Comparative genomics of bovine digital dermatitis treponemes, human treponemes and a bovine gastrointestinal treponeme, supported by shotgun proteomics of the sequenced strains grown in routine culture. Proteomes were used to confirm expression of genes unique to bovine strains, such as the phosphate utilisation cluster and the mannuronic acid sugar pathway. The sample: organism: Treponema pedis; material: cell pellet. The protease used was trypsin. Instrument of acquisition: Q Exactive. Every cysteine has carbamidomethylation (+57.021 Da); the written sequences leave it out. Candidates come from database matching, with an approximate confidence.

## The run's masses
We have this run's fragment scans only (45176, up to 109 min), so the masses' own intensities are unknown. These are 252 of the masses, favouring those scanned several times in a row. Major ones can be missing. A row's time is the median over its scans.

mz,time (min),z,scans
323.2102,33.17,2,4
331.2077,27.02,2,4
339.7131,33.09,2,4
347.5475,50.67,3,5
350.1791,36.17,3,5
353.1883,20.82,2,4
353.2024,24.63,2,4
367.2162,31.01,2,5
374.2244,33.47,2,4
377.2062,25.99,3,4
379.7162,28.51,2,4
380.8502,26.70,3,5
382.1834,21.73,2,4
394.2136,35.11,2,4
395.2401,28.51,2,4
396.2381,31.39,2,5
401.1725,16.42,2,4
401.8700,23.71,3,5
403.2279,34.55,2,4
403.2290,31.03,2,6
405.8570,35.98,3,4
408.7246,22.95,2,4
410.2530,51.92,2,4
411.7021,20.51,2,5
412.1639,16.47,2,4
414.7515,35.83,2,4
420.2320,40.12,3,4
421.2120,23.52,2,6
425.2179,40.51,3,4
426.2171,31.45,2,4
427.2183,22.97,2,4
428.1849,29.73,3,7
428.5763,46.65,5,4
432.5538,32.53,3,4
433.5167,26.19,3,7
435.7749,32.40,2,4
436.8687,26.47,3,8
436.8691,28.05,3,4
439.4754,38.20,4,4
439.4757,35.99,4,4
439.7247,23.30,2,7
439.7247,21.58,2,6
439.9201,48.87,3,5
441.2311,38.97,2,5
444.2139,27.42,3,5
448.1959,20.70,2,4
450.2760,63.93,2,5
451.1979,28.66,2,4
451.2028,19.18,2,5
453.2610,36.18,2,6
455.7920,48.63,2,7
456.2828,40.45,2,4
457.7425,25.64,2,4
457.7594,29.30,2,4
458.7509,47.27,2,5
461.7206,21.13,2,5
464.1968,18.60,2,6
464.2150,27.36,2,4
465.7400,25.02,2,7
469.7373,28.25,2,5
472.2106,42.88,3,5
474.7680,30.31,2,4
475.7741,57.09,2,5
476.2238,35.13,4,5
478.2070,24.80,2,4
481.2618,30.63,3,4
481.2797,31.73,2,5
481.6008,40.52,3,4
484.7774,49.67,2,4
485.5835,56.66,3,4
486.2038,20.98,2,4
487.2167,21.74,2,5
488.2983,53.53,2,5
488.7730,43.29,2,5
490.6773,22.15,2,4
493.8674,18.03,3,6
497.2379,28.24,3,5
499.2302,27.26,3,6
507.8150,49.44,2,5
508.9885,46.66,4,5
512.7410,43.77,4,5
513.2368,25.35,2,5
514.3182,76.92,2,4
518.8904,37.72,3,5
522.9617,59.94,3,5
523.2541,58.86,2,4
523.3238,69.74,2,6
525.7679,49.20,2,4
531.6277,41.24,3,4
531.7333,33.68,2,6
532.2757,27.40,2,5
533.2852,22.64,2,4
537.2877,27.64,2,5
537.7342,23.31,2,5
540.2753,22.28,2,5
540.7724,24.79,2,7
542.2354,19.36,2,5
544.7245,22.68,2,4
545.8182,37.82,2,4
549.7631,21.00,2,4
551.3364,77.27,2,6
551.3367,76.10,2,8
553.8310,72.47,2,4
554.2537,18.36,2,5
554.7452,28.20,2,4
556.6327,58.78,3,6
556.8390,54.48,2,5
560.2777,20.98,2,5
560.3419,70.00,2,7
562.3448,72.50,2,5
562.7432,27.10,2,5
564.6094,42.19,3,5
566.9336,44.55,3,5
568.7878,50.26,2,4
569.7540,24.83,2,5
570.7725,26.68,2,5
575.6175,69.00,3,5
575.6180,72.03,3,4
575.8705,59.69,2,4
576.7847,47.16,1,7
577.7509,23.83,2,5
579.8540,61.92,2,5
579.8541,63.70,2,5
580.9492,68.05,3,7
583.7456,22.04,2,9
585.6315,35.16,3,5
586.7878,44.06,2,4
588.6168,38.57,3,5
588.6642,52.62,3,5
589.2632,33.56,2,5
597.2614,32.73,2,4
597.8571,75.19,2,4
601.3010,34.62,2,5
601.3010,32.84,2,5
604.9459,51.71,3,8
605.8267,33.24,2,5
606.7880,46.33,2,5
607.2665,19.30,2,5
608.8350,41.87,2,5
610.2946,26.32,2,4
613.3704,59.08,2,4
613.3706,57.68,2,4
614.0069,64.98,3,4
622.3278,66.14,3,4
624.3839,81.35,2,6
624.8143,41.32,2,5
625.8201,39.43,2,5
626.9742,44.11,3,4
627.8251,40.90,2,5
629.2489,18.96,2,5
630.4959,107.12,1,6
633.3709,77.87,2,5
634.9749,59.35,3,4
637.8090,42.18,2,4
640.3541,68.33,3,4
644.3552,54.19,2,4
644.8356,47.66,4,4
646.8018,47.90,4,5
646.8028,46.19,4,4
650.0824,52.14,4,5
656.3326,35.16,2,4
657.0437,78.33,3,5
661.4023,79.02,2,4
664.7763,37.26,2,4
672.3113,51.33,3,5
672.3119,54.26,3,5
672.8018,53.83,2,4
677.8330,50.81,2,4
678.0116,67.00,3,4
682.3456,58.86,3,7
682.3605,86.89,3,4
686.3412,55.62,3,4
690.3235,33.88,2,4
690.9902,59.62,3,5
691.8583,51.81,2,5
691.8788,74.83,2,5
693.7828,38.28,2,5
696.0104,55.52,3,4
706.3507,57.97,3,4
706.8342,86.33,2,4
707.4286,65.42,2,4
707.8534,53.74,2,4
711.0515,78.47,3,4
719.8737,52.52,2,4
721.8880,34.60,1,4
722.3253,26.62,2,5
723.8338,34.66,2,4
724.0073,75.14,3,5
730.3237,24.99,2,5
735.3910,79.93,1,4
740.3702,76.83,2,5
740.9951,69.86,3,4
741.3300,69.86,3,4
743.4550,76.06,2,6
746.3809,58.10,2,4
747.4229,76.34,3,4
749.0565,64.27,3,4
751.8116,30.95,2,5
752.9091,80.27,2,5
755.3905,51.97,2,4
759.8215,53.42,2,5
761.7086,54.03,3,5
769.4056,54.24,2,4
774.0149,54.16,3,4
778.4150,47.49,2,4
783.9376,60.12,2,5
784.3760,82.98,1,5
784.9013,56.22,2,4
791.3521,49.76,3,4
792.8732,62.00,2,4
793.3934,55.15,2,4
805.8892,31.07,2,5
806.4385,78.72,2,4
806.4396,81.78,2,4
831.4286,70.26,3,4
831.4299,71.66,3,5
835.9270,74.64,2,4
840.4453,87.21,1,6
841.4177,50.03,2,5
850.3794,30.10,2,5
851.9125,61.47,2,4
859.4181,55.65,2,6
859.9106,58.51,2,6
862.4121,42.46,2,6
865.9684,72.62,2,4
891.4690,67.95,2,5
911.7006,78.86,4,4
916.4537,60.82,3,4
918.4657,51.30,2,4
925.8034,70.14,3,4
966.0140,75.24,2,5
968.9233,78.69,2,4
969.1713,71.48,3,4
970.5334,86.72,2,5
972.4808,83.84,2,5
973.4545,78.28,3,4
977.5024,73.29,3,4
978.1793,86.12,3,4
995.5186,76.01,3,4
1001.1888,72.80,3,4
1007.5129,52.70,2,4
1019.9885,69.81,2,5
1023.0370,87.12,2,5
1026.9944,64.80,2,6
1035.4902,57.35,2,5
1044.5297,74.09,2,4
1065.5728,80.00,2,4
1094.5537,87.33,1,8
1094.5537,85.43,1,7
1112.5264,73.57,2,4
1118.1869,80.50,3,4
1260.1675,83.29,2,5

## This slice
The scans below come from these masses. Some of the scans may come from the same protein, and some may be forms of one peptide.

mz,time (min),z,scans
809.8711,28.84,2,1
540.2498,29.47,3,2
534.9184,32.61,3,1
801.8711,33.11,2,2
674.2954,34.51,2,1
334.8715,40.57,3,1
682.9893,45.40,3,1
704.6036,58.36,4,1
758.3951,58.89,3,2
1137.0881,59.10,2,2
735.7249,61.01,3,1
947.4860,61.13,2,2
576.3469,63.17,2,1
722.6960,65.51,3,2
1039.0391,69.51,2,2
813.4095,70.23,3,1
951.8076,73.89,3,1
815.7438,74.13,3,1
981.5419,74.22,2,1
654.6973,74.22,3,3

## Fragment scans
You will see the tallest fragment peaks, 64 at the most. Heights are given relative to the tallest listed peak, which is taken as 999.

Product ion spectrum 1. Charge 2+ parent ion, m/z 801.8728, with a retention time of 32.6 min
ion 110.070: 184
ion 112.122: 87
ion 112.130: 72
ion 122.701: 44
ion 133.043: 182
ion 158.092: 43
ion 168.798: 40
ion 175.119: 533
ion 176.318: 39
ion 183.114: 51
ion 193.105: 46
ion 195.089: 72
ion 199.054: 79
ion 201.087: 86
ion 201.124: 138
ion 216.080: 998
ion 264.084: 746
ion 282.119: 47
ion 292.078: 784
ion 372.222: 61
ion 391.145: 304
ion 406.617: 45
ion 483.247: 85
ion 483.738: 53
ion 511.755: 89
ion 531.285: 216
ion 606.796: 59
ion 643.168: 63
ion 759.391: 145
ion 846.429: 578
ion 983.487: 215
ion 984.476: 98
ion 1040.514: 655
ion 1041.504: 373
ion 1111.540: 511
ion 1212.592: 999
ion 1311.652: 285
Potential peptides: {"CMVTAGHSVEQLDR": 0.99}
Source protein: 8-amino-7-ketopelargonate synthase (TPE_1885, S6A8S9, Treponema pedis)
Identified fragments:
1212.592: y11
292.078: b2
264.084: a2
1040.514: y9
846.429: y7
175.119: y1
1111.540: y10
391.145: b3
1311.652: y12
531.285: y4
983.487: y8
110.070: H immonium
133.043: a1
759.391: y6
201.124: int. VT
511.755: y9-H2O^2+
483.247: y8-H2O^2+
195.089: int. GH
606.796: y11^2+
483.738: y8-NH3^2+
282.119: int. GHS
158.092: y1-NH3

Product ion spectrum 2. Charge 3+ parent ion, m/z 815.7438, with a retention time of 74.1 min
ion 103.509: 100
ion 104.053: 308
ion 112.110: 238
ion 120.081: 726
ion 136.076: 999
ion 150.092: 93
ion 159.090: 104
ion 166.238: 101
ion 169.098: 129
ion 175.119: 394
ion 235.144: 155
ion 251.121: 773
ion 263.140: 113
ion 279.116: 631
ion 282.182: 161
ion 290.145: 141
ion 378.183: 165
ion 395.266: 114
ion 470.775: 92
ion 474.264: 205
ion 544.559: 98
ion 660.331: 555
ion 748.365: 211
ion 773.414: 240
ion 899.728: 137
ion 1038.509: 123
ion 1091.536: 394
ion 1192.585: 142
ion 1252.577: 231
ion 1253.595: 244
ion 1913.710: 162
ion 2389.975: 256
Potential peptides: {"VYSSQPALIMYTGNFLADELGR": 0.90}
Source protein: Aldose 1-epimerase (galM, S6A0Y7, Treponema pedis)
Identified fragments:
136.076: Y immonium
120.081: F immonium
660.331: y6
175.119: y1
1091.536: y10
104.053: M immonium
773.414: y7
474.264: y4
282.182: int. PAL
235.144: a2
1192.585: y11
169.098: int. PA
395.266: int. PALI
263.140: b2

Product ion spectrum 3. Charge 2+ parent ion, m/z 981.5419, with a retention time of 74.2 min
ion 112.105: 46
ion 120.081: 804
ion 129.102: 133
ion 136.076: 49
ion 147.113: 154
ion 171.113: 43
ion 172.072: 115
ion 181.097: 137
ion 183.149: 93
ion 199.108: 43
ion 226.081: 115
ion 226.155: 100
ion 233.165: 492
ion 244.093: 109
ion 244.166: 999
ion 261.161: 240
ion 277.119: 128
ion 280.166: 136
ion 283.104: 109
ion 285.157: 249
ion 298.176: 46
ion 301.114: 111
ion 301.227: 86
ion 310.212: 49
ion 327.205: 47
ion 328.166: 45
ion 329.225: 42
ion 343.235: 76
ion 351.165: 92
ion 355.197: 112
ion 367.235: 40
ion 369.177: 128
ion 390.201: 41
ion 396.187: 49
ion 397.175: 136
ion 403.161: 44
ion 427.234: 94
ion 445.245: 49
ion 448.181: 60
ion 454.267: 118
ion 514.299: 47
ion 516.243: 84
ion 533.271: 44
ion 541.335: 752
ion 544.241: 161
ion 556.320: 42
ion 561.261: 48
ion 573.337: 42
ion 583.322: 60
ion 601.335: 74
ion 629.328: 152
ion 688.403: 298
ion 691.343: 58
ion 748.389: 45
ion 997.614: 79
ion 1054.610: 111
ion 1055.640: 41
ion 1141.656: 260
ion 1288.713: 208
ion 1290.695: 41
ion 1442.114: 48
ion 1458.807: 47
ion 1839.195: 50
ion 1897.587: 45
Potential peptides: {"LFENGLFSGPIVFPTVPK": 0.99}
Source protein: 8-amino-7-ketopelargonate synthase (TPE_1885, S6A8S9, Treponema pedis)
Identified fragments:
244.166: y2
120.081: F immonium
541.335: y5
233.165: a2
688.403: y6
1141.656: y11
285.157: int. NGL
261.161: b2
1288.713: y12
544.241: b5-NH3
147.113: y1
181.097: int. PT-H2O
280.166: int. PTV-H2O
129.102: y1-H2O
277.119: int. FE
226.081: int. EN-H2O
172.072: int. NG
355.197: int. SGPI
1054.610: y10
301.114: int. ENG
283.104: int. ENG-H2O
244.093: int. EN
226.155: y2-H2O
997.614: y9
343.235: y3
448.181: int. FENG
310.212: int. PIV
445.245: int. VFPT
561.261: b5
1458.807: y14
298.176: int. PTV
533.271: a5
171.113: int. GL
199.108: int. PT
390.201: b3
367.235: int. GPIV

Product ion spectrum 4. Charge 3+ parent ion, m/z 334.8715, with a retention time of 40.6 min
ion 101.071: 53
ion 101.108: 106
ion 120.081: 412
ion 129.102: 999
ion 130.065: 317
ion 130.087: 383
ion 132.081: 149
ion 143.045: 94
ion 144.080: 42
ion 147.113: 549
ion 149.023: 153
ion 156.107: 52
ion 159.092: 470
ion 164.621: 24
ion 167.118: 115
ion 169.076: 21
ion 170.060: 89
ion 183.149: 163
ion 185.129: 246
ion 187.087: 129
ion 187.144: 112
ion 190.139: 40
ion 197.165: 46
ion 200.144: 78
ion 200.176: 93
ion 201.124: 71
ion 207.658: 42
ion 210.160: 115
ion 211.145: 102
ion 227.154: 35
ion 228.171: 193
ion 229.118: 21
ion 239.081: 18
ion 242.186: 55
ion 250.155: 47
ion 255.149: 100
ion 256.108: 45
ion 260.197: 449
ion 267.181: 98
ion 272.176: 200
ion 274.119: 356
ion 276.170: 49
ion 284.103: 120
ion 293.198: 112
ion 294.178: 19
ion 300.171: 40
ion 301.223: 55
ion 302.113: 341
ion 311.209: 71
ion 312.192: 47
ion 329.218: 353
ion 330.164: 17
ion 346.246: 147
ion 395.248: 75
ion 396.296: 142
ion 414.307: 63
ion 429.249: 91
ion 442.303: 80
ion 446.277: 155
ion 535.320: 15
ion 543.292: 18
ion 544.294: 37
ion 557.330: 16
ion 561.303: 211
Potential peptides: {"KVTIDWLK": 0.99}
Source protein: 8-amino-7-ketopelargonate synthase (TPE_1885, S6A8S9, Treponema pedis)
Identified fragments:
129.102: y1-H2O
147.113: y1
159.092: W immonium
260.197: y2
130.087: y1-NH3
329.218: b3
561.303: y4
228.171: b2
446.277: y3
210.160: b2-H2O
101.108: a1
211.145: b2-NH3
200.176: a2
429.249: y3-NH3
442.303: b4
311.209: b3-H2O
414.307: a4
301.223: a3
242.186: y2-H2O
156.107: b3-H2O^2+
312.192: b3-NH3
543.292: y4-H2O
330.164: int. TID
557.330: b5

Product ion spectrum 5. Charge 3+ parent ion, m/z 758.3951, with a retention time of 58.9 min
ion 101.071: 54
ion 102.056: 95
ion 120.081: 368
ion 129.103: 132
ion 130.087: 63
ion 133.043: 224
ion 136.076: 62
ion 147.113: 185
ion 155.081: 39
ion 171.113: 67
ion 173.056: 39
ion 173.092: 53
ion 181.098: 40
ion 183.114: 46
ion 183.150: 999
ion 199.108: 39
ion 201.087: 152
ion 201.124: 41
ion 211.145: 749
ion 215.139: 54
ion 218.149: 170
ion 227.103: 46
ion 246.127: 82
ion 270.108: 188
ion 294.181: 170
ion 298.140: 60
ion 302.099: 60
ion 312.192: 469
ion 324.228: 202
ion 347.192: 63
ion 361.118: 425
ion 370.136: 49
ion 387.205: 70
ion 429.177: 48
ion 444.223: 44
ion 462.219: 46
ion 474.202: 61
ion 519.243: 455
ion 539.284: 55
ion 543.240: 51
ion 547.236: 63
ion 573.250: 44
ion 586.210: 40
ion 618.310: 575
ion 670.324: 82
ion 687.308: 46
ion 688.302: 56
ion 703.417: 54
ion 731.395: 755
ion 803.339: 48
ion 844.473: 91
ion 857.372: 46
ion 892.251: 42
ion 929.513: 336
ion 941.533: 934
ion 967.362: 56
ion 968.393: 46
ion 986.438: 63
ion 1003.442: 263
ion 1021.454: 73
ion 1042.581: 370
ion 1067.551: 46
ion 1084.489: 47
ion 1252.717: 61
Potential peptides: {"LGFNTGNSETPITPIIVGDEAK": 0.99}
Source protein: 8-amino-7-ketopelargonate synthase (TPE_1885, S6A8S9, Treponema pedis)
Identified fragments:
183.150: int. PI-CO
941.533: y9
731.395: y7
211.145: int. PI
618.310: y6
312.192: int. TPI
519.243: y5
1042.581: y10
120.081: F immonium
1003.442: b10-H2O
324.228: int. PII
147.113: y1
218.149: y2
294.181: int. TPI-H2O
129.103: y1-H2O
102.056: E immonium
844.473: y8
1021.454: b10
171.113: b2
130.087: y1-NH3
347.192: y3
1252.717: y12
302.099: int. GDE
215.139: int. IT
687.308: b7-NH3
462.219: y4
201.124: y2-NH3
181.098: int. TP-H2O
199.108: int. TP
173.056: int. GD
Probably co-isolated: AECLLPEAAGLMIK (2+, m/z 758.40): b2 201.087, b3 361.118, b4 474.202, y7 703.417, y9 929.513

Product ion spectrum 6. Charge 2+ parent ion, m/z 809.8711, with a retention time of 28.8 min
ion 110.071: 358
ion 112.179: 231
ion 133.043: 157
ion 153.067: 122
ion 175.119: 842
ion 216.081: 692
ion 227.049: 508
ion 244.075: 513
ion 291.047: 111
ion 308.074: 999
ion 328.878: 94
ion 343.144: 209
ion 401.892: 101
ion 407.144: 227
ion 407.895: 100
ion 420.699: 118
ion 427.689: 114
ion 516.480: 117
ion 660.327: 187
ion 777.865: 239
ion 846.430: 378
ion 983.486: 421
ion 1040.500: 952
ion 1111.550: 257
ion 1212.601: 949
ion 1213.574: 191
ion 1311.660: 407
Compared with scan 1, the neutral mass is about 16.00 Da heavier. Recurring here: scan 1's y1, y7, y8, y9, y10, y11 and y12. Moved by the same mass: that scan's b2 to 308.074, b3 to 407.144.
Potential peptides: {"CM[+15.9949]VTAGHSVEQLDR": 0.99}
Source protein: 8-amino-7-ketopelargonate synthase (TPE_1885, S6A8S9, Treponema pedis)
Identified fragments:
308.074: b2
1040.500: y9
1212.601: y11
175.119: y1
244.075: b2-CH4SO
983.486: y8
1311.660: y12
846.430: y7
110.071: H immonium
1111.550: y10
777.865: precursor-CH4SO^2+
407.144: b3
343.144: b3-CH4SO
660.327: y5
133.043: a1

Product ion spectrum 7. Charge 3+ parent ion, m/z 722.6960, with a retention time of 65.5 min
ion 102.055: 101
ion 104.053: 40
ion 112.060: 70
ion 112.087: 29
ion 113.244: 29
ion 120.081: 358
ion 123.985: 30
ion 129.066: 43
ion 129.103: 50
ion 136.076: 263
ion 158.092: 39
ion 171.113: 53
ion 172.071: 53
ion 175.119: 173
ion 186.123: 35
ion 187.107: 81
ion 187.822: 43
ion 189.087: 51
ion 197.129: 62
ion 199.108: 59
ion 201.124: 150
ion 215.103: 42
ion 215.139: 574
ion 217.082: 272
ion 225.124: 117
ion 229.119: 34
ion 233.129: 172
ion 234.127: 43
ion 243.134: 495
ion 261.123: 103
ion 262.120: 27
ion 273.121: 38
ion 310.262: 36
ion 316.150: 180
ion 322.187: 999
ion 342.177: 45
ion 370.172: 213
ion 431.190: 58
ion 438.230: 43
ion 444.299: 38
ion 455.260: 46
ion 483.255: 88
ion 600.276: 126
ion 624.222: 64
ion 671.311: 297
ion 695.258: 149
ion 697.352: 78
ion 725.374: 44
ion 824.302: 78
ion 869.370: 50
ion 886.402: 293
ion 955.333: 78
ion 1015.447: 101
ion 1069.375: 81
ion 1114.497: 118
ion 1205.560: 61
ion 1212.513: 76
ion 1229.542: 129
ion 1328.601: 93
Potential peptides: {"ELIPTGNLVDVENTAYDFR": 0.99}
Source protein: Aldose 1-epimerase (galM, S6A0Y7, Treponema pedis)
Identified fragments:
322.187: y2
215.139: a2
243.134: b2
120.081: F immonium
671.311: y5
886.402: y7
136.076: Y immonium
370.172: int. PTGN
175.119: y1
201.124: int. VE-CO
1229.542: y10
600.276: y4
1114.497: y9
225.124: b2-H2O
1015.447: y8
102.055: a1
1328.601: y11
483.255: int. PTGNL
187.107: int. VD-CO
1212.513: y10-NH3
199.108: int. PT
172.071: int. GN
171.113: int. PT-CO
869.370: y7-NH3
725.374: b7
215.103: int. VD
158.092: y1-NH3
273.121: int. TGN
229.119: int. VE
112.087: R-NH3 immonium

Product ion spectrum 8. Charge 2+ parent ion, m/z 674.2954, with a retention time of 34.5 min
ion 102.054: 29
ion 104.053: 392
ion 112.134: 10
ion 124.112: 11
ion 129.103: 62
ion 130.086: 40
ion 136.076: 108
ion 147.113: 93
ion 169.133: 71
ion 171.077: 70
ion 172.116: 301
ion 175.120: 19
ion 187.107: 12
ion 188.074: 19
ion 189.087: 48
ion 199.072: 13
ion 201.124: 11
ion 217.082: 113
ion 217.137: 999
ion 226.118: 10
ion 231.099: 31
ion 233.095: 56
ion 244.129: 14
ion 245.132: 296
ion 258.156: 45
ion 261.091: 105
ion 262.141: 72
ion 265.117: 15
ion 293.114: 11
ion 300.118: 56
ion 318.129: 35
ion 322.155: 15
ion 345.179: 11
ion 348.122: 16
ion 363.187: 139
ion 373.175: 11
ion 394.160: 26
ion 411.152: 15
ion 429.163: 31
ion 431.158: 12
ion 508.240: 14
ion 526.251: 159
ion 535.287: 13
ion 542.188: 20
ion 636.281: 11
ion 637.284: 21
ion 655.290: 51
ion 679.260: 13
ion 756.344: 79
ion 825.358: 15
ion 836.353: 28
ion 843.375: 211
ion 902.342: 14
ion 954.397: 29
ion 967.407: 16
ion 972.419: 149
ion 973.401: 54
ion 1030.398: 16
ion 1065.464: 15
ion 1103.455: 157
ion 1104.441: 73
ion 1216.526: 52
Potential peptides: {"MLMESTEYTDK": 0.99}
Source protein: 8-amino-7-ketopelargonate synthase (TPE_1885, S6A8S9, Treponema pedis)
Identified fragments:
217.137: a2
104.053: M immonium
245.132: b2
843.375: y7
526.251: y4
1103.455: y9
972.419: y8
363.187: y3
217.082: int. ES
136.076: Y immonium
261.091: int. ME
147.113: y1
756.344: y6
262.141: y2
171.077: int. ST-H2O
129.103: y1-H2O
300.118: int. EST-H2O
233.095: int. ME-CO
655.290: y5
189.087: int. ST
130.086: y1-NH3
318.129: int. EST
231.099: int. TE
954.397: y8-H2O
102.054: E immonium
394.160: int. TEY
637.284: y5-H2O
348.122: int. MES
265.117: int. YT
825.358: y7-H2O
244.129: y2-H2O
508.240: y4-H2O
199.072: int. ES-H2O
293.114: int. EY
345.179: y3-H2O

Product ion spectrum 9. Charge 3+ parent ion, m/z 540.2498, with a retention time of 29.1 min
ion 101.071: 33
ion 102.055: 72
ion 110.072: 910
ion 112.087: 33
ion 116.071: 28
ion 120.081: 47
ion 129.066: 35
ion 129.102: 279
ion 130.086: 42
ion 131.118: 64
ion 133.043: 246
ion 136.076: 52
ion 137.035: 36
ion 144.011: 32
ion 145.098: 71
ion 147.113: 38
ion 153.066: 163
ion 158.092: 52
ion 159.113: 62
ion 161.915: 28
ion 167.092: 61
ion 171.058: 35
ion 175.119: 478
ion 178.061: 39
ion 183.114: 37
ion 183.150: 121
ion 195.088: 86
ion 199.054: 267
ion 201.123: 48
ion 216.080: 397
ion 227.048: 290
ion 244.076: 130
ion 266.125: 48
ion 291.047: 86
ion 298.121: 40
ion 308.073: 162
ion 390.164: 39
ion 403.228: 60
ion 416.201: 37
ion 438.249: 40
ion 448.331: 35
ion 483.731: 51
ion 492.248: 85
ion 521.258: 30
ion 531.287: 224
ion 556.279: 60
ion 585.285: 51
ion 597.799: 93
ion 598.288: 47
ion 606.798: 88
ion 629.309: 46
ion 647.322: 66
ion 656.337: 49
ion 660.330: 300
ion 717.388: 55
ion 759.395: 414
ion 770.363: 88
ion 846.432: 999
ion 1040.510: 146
Same neutral mass as scan 6, in a different charge state and at about the same time. Shared peaks include that scan's b2, y1, y5, y7 and y9.
Potential peptides: {"CM[+15.9949]VTAGHSVEQLDR": 0.99}
Source protein: 8-amino-7-ketopelargonate synthase (TPE_1885, S6A8S9, Treponema pedis)
Identified fragments:
846.432: y7
110.072: H immonium
175.119: y1
759.395: y6
660.330: y5
133.043: a1
531.287: y4
308.073: b2
1040.510: y9
244.076: b2-CH4SO
597.799: y11-H2O^2+
606.798: y11^2+
195.088: int. GH
492.248: y8^2+
102.055: E immonium
647.322: y12-H2O^2+
167.092: int. GH-CO
556.279: y10^2+
403.228: y3
158.092: y1-NH3
483.731: y8-NH3^2+
656.337: y12^2+
266.125: int. AGH
201.123: int. VT
598.288: y11-NH3^2+
183.114: int. VT-H2O
129.066: int. AG
112.087: R-NH3 immonium
101.071: Q immonium

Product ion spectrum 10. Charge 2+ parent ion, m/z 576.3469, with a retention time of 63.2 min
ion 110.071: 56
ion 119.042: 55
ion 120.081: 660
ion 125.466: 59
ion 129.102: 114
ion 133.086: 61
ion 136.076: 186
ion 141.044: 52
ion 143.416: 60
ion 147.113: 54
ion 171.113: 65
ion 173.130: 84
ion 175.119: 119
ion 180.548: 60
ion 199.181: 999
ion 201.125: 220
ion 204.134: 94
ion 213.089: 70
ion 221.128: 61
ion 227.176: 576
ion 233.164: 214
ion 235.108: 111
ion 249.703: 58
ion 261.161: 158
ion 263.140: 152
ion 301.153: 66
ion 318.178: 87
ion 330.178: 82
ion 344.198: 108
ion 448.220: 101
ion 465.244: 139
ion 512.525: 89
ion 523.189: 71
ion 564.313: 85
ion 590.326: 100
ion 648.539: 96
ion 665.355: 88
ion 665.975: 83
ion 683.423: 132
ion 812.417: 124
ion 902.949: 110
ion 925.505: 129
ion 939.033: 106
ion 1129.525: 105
Potential peptides: {"ILLFTVFNGK": 0.99}
Source protein: Aldose 1-epimerase (galM, S6A0Y7, Treponema pedis)
Identified fragments:
199.181: a2
120.081: F immonium
227.176: b2
201.125: int. TV
233.164: int. LF-CO
261.161: int. LF
465.244: y4
925.505: y8
812.417: y7
129.102: y1-H2O
448.220: y4-NH3
204.134: y2
665.355: y6
318.178: y3
564.313: y5
173.130: int. TV-CO
301.153: y3-NH3
147.113: y1

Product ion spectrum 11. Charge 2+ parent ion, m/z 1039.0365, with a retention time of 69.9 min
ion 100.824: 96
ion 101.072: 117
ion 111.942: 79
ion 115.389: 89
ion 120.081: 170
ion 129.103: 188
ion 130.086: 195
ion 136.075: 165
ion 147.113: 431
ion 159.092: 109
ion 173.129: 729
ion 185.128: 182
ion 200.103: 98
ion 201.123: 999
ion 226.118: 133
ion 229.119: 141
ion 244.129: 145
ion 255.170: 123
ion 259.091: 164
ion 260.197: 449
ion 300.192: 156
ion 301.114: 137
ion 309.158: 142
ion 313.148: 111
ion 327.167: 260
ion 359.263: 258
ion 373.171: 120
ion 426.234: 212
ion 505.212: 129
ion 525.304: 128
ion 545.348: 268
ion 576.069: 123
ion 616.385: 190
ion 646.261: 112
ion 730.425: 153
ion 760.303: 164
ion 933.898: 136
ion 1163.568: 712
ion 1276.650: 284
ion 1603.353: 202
Potential peptides: {"SLVSGVEELGGGFDNAWVIK": 0.99}
Source protein: Aldose 1-epimerase (galM, S6A0Y7, Treponema pedis)
Identified fragments:
201.123: b2
173.129: a2
1163.568: y11
260.197: y2
147.113: y1
1276.650: y12
545.348: y4
359.263: y3
426.234: b5-H2O
130.086: y1-NH3
616.385: y5
129.103: y1-H2O
120.081: F immonium
259.091: int. EE
300.192: b3
730.425: y6
244.129: int. VSG
229.119: int. VE
301.114: int. DNA
226.118: int. VSG-H2O
525.304: b6-H2O
373.171: int. SGVE
159.092: W immonium

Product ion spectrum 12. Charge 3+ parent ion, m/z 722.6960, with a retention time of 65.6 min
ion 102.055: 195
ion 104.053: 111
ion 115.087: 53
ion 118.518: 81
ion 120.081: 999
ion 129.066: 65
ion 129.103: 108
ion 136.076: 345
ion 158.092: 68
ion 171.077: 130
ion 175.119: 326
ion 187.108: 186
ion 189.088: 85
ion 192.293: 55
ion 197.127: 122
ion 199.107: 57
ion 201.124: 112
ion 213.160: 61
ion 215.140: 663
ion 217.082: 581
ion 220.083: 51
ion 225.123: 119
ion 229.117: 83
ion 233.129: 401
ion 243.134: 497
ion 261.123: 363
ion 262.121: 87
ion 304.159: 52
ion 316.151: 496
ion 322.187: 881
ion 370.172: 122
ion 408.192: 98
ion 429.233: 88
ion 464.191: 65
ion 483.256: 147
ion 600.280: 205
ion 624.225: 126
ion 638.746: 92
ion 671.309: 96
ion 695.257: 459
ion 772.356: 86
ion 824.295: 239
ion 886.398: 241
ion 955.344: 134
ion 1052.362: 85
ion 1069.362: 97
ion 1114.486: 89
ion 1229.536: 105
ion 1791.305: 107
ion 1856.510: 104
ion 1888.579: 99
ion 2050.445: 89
The same precursor as scan 7 and at about the same time. The peaks in common include scan 7's b2, y1, y2, y4, y5, y7 and y10.
Potential peptides: {"ELIPTGNLVDVENTAYDFR": 0.90}
Source protein: Aldose 1-epimerase (galM, S6A0Y7, Treponema pedis)
Identified fragments:
120.081: F immonium
322.187: y2
215.140: a2
243.134: b2
136.076: Y immonium
175.119: y1
886.398: y7
600.280: y4
102.055: a1
483.256: int. PTGNL
370.172: int. PTGN
225.123: b2-H2O
201.124: int. VE-CO
1229.536: y10
671.309: y5
772.356: y6
229.117: int. VE
158.092: y1-NH3
213.160: int. LV
199.107: int. PT

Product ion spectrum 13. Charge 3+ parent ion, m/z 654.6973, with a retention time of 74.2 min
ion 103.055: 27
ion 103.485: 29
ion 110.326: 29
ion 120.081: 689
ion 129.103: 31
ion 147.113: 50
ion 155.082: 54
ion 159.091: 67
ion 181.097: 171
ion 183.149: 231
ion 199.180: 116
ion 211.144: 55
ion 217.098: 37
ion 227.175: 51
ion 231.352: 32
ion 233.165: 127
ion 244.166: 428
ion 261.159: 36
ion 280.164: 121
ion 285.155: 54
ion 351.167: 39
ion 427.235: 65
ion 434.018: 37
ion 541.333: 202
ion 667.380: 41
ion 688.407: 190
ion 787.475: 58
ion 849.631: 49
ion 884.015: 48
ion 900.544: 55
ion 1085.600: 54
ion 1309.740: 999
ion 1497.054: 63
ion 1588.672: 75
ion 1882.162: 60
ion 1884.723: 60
The same neutral mass as scan 3, in a different charge state and at about the same time. Recurring here: scan 3's b2, y1, y2, y5 and y6.
Potential peptides: {"LFENGLFSGPIVFPTVPK": 0.90}
Source protein: 8-amino-7-ketopelargonate synthase (TPE_1885, S6A8S9, Treponema pedis)
Identified fragments:
120.081: F immonium
244.166: y2
183.149: int. PI-CO
541.333: y5
688.407: y6
233.165: a2
787.475: y7
900.544: y8
211.144: int. PI
285.155: int. NGL
155.082: int. GP
147.113: y1
261.159: b2
129.103: y1-H2O

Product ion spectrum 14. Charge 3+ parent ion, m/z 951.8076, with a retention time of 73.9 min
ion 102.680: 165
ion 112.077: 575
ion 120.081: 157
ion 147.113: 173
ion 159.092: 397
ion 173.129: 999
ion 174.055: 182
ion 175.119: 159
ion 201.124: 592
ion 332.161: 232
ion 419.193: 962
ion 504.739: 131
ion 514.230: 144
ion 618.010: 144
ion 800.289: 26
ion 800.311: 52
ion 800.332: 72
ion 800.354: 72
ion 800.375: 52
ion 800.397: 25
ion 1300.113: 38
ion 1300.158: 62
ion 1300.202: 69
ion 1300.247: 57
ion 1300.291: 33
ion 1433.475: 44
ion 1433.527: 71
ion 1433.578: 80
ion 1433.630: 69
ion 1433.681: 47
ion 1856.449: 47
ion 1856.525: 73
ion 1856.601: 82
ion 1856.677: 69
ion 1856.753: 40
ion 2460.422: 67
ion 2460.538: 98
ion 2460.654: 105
Potential peptides: none found

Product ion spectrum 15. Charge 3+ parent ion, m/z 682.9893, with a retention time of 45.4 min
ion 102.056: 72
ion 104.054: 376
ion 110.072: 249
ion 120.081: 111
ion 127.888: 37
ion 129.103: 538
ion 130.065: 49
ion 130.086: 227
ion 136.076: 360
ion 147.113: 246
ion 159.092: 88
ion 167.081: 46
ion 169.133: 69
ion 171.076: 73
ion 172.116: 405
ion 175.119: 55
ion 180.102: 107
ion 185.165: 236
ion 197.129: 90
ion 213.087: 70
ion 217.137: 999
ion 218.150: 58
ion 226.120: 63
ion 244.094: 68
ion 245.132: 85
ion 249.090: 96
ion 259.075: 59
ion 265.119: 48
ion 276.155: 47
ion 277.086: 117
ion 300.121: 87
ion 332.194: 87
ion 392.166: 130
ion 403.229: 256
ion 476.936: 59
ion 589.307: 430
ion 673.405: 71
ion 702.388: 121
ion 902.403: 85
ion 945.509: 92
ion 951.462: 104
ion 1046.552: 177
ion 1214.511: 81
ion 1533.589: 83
Potential peptides: {"MLM[+15.9949]ESTEYTDKLWANAK": 0.95}
Source protein: 8-amino-7-ketopelargonate synthase (TPE_1885, S6A8S9, Treponema pedis)
Identified fragments:
217.137: a2
129.103: y1-H2O
589.307: y5
104.054: M immonium
136.076: Y immonium
403.229: y4
147.113: y1
130.086: y1-NH3
1046.552: y9
392.166: b3
702.388: y6
277.086: int. M[+15.9949]E
249.090: int. M[+15.9949]E-CO
945.509: y8
159.092: W immonium
332.194: y3
245.132: b2
102.056: E immonium
259.075: int. M[+15.9949]E-H2O
218.150: y2
265.119: int. YT

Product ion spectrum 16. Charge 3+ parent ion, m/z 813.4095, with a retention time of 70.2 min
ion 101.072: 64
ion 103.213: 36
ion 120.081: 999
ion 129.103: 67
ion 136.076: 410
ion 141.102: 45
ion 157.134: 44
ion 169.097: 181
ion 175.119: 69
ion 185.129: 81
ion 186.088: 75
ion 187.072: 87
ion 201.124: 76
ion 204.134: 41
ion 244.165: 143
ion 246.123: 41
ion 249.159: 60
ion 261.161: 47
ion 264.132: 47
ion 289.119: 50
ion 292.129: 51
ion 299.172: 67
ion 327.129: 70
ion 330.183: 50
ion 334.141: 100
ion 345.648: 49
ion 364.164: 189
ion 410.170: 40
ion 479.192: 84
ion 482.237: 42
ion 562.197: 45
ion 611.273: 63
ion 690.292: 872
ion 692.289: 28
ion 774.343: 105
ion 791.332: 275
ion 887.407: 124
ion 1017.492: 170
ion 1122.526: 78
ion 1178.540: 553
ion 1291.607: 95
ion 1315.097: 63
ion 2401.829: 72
Potential peptides: {"IANAEFSLGNIQYLLTPNDCGK": 0.90}
Source protein: Aldose 1-epimerase (galM, S6A0Y7, Treponema pedis)
Identified fragments:
120.081: F immonium
690.292: y6
136.076: Y immonium
791.332: y7
364.164: y3
1017.492: b10
1291.607: y11-NH3
479.192: y4
185.129: b2
201.124: int. SL
186.088: int. AN
327.129: int. PND
129.103: y1-H2O
299.172: b3
101.072: Q immonium
292.129: int. QY
345.648: y6^2+
264.132: int. QY-CO
157.134: a2
204.134: y2

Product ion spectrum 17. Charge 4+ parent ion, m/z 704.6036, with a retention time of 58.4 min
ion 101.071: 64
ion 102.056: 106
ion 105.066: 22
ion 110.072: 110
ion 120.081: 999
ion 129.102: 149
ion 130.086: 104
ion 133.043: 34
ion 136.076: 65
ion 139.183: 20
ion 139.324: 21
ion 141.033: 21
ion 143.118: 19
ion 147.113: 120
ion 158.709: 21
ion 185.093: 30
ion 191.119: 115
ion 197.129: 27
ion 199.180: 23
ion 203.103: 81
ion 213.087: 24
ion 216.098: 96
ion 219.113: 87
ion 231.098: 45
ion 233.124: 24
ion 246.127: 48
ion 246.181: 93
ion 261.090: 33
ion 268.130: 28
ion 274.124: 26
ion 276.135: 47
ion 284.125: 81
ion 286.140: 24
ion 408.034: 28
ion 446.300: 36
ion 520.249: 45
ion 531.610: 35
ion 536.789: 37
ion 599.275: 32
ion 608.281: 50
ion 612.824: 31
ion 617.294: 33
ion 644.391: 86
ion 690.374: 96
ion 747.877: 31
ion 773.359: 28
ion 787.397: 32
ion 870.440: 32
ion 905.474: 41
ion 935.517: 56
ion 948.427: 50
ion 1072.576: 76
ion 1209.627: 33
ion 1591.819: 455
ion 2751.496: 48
Potential peptides: {"FAGLCLESQAFPDAVHHSGFPTSIVK": 0.99}
Source protein: Aldose 1-epimerase (galM, S6A0Y7, Treponema pedis)
Identified fragments:
120.081: F immonium
1591.819: y15
129.102: y1-H2O
147.113: y1
191.119: a2
110.072: H immonium
102.056: E immonium
130.086: y1-NH3
216.098: int. SQ
690.374: y13^2+
246.181: y2
219.113: b2
644.391: y6
284.125: int. PDA
1072.576: y10
101.071: Q immonium
935.517: y9
246.127: int. LC-CO
276.135: b3
520.249: int. PDAVH
905.474: y17^2+
536.789: y10^2+
446.300: y4
133.043: C(cam) immonium
1209.627: y11
787.397: y15-H2O^2+
747.877: y14^2+
185.093: int. PD-CO
773.359: b7-H2O
274.124: int. LC
286.140: int. DAV
213.087: int. PD

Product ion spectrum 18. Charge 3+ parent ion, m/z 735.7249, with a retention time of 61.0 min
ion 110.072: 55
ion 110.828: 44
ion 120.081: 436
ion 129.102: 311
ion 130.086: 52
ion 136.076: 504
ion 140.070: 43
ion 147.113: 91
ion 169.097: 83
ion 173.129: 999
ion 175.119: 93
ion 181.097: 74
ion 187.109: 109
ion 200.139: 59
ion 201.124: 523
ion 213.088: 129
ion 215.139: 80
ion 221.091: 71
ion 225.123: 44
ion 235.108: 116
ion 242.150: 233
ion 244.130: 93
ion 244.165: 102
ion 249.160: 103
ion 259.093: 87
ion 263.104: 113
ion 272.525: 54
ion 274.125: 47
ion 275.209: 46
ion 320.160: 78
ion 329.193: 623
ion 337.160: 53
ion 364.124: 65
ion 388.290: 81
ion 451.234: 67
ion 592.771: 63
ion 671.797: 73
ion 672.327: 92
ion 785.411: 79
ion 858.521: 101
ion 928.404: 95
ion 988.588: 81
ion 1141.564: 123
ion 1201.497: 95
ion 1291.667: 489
Relative to scan 11, the neutral mass is about 128.09 Da heavier. Shared peaks include that scan's b2 and y1. Shifted by that mass: scan 11's y2 to 388.290 (y3 here), y6 to 858.521 (y7 here).
Potential peptides: {"SLVSGVEELGGGFDNAWVIKK": 0.90}
Source protein: Aldose 1-epimerase (galM, S6A0Y7, Treponema pedis)
Identified fragments:
173.129: a2
201.124: b2
120.081: F immonium
129.102: y1-H2O
858.521: y7
244.130: int. VSG
147.113: y1
388.290: y3
130.086: y1-NH3
275.209: y2

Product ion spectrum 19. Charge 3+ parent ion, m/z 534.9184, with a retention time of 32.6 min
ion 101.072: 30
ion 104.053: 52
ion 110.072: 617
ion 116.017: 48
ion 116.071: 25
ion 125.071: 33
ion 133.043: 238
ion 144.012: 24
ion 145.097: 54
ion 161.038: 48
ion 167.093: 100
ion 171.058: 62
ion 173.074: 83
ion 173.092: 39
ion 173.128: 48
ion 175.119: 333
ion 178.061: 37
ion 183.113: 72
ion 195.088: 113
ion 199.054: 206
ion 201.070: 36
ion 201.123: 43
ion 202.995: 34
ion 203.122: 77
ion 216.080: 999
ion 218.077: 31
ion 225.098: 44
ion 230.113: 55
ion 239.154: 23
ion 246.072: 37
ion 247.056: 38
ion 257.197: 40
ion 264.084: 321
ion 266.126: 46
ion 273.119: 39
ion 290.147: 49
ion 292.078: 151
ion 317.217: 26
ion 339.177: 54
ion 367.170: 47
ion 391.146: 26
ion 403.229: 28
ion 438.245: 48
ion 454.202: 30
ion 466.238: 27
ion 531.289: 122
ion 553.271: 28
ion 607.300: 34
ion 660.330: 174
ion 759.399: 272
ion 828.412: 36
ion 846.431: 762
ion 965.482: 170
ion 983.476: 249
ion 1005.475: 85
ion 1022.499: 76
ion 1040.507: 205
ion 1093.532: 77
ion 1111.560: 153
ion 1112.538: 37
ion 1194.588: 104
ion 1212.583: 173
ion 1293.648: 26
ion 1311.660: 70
Same neutral mass as scan 1, at another charge and at about the same time. Recurring here: scan 1's y4, y6, y7, y8, y9, y10, y11 and y12.
Potential peptides: {"CMVTAGHSVEQLDR": 0.99}
Source protein: 8-amino-7-ketopelargonate synthase (TPE_1885, S6A8S9, Treponema pedis)
Identified fragments:
846.431: y7
110.072: H immonium
175.119: y1
264.084: a2
759.399: y6
983.476: y8
133.043: a1
1040.507: y9
660.330: y5
1212.583: y11
965.482: y8-H2O
1111.560: y10
292.078: b2
531.289: y4
195.088: int. GH
1194.588: y11-H2O
167.093: int. GH-CO
1093.532: y10-H2O
1022.499: y9-H2O
183.113: int. VT-H2O
1311.660: y12
230.113: int. TAG
145.097: int. TA-CO
104.053: M immonium
290.147: y2
173.128: int. VT-CO
367.170: int. TAGH
266.126: int. AGH
225.098: int. HS
201.123: int. VT
273.119: y2-NH3
173.092: int. TA
828.412: y7-H2O
101.072: Q immonium
403.229: y3
1293.648: y12-H2O
391.146: b3

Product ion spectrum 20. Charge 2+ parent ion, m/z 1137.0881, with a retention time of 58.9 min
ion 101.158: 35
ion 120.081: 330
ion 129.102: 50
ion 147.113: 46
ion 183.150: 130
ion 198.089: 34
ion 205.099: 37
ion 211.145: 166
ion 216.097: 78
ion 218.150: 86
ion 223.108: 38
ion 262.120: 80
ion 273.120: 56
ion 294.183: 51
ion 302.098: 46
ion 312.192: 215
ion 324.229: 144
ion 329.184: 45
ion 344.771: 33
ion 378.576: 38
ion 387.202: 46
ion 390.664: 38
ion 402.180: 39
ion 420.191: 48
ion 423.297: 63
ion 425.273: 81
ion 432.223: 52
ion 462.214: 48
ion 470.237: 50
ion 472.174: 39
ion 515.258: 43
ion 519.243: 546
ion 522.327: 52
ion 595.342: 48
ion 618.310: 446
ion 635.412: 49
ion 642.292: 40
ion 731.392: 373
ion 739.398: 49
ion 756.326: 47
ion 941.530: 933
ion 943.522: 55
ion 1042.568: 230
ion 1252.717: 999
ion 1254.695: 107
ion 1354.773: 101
The same neutral mass as scan 5, at another charge and at about the same time. Shared peaks include that scan's y2, y4, y5, y6, y7, y9, y10 and y12.
Potential peptides: {"LGFNTGNSETPITPIIVGDEAK": 0.90}
Source protein: 8-amino-7-ketopelargonate synthase (TPE_1885, S6A8S9, Treponema pedis)
Identified fragments:
1252.717: y12
941.530: y9
519.243: y5
618.310: y6
731.392: y7
120.081: F immonium
1042.568: y10
312.192: int. TPI
211.145: int. PI
324.229: int. PII
183.150: int. PI-CO
218.150: y2
425.273: int. ITPI
262.120: int. FN
216.097: int. NT
423.297: int. PIIV
273.120: int. NTG
522.327: int. PITPI
432.223: b4
294.183: int. TPI-H2O
129.102: y1-H2O
635.412: int. PITPII
420.191: int. GFNT
595.342: int. PIIVGD
462.214: y4
302.098: int. GDE
147.113: y1
329.184: y3-H2O
515.258: b5-H2O
205.099: int. GF
198.089: int. NT-H2O

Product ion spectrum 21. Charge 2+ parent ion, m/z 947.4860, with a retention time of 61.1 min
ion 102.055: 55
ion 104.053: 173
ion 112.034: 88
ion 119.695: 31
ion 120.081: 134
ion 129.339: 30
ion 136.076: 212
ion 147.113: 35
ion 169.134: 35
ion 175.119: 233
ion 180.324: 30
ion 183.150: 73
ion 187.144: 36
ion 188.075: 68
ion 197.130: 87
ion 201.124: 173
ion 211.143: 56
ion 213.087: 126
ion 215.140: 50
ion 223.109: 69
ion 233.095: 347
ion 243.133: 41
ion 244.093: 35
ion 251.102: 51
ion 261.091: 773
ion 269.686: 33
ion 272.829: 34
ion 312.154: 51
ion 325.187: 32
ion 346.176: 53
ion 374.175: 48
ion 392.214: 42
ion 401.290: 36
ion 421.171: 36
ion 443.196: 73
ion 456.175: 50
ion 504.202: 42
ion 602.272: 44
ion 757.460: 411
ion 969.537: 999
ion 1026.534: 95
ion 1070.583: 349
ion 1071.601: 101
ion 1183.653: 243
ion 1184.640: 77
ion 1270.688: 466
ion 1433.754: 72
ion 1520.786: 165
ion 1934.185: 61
Potential peptides: {"MEISYSLTPDNEIILR": 0.99}
Source protein: Aldose 1-epimerase (galM, S6A0Y7, Treponema pedis)
Identified fragments:
969.537: y8
261.091: b2
1270.688: y11
757.460: y6
1070.583: y9
233.095: a2
1183.653: y10
175.119: y1
136.076: Y immonium
104.053: M immonium
201.124: int. IS
1520.786: y13
213.087: int. PD
197.130: int. LT-H2O
443.196: b4-H2O
1433.754: y12
223.109: int. SY-CO
102.055: E immonium
346.176: a3
251.102: int. SY
215.140: int. LT
456.175: int. PDNE
374.175: b3
243.133: int. EI
401.290: y3
187.144: int. LT-CO
244.093: int. NE

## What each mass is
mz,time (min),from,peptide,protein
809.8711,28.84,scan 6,CM[+15.9949]VTAGHSVEQLDR,8-amino-7-ketopelargonate synthase (S6A8S9)
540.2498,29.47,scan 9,CM[+15.9949]VTAGHSVEQLDR,8-amino-7-ketopelargonate synthase (S6A8S9)
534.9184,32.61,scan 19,CMVTAGHSVEQLDR,8-amino-7-ketopelargonate synthase (S6A8S9)
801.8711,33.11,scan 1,CMVTAGHSVEQLDR,8-amino-7-ketopelargonate synthase (S6A8S9)
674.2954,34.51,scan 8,MLMESTEYTDK,8-amino-7-ketopelargonate synthase (S6A8S9)
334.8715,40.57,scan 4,KVTIDWLK,8-amino-7-ketopelargonate synthase (S6A8S9)
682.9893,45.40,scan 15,MLM[+15.9949]ESTEYTDKLWANAK,8-amino-7-ketopelargonate synthase (S6A8S9)
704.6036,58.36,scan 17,FAGLCLESQAFPDAVHHSGFPTSIVK,galM
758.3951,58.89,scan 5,LGFNTGNSETPITPIIVGDEAK,8-amino-7-ketopelargonate synthase (S6A8S9)
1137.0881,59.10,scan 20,LGFNTGNSETPITPIIVGDEAK,8-amino-7-ketopelargonate synthase (S6A8S9)
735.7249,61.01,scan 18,SLVSGVEELGGGFDNAWVIKK,galM
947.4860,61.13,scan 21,MEISYSLTPDNEIILR,galM
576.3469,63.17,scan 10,ILLFTVFNGK,galM
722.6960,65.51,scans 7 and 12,ELIPTGNLVDVENTAYDFR,galM
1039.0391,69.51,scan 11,SLVSGVEELGGGFDNAWVIK,galM
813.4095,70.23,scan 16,IANAEFSLGNIQYLLTPNDCGK,galM
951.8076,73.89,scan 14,unassigned,-
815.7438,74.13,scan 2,VYSSQPALIMYTGNFLADELGR,galM
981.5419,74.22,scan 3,LFENGLFSGPIVFPTVPK,8-amino-7-ketopelargonate synthase (S6A8S9)
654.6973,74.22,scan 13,LFENGLFSGPIVFPTVPK,8-amino-7-ketopelargonate synthase (S6A8S9)

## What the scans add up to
- Scans 1, 3, 4, 5, 6, 8, 9, 13, 15, 19 and 20: 6 peptides of 8-amino-7-ketopelargonate synthase (TPE_1885, S6A8S9, Treponema pedis). These scans cover residues 250-257, 283-299, 308-329, 337-354 and 361-374 of its 389 residues.
- Scans 2, 7, 10, 11, 12, 16, 17, 18 and 21: 8 peptides of Aldose 1-epimerase (galM, S6A0Y7, Treponema pedis). These scans cover residues 37-46, 101-122, 169-184, 237-255, 259-279, 302-323 and 331-356 of its 371 residues.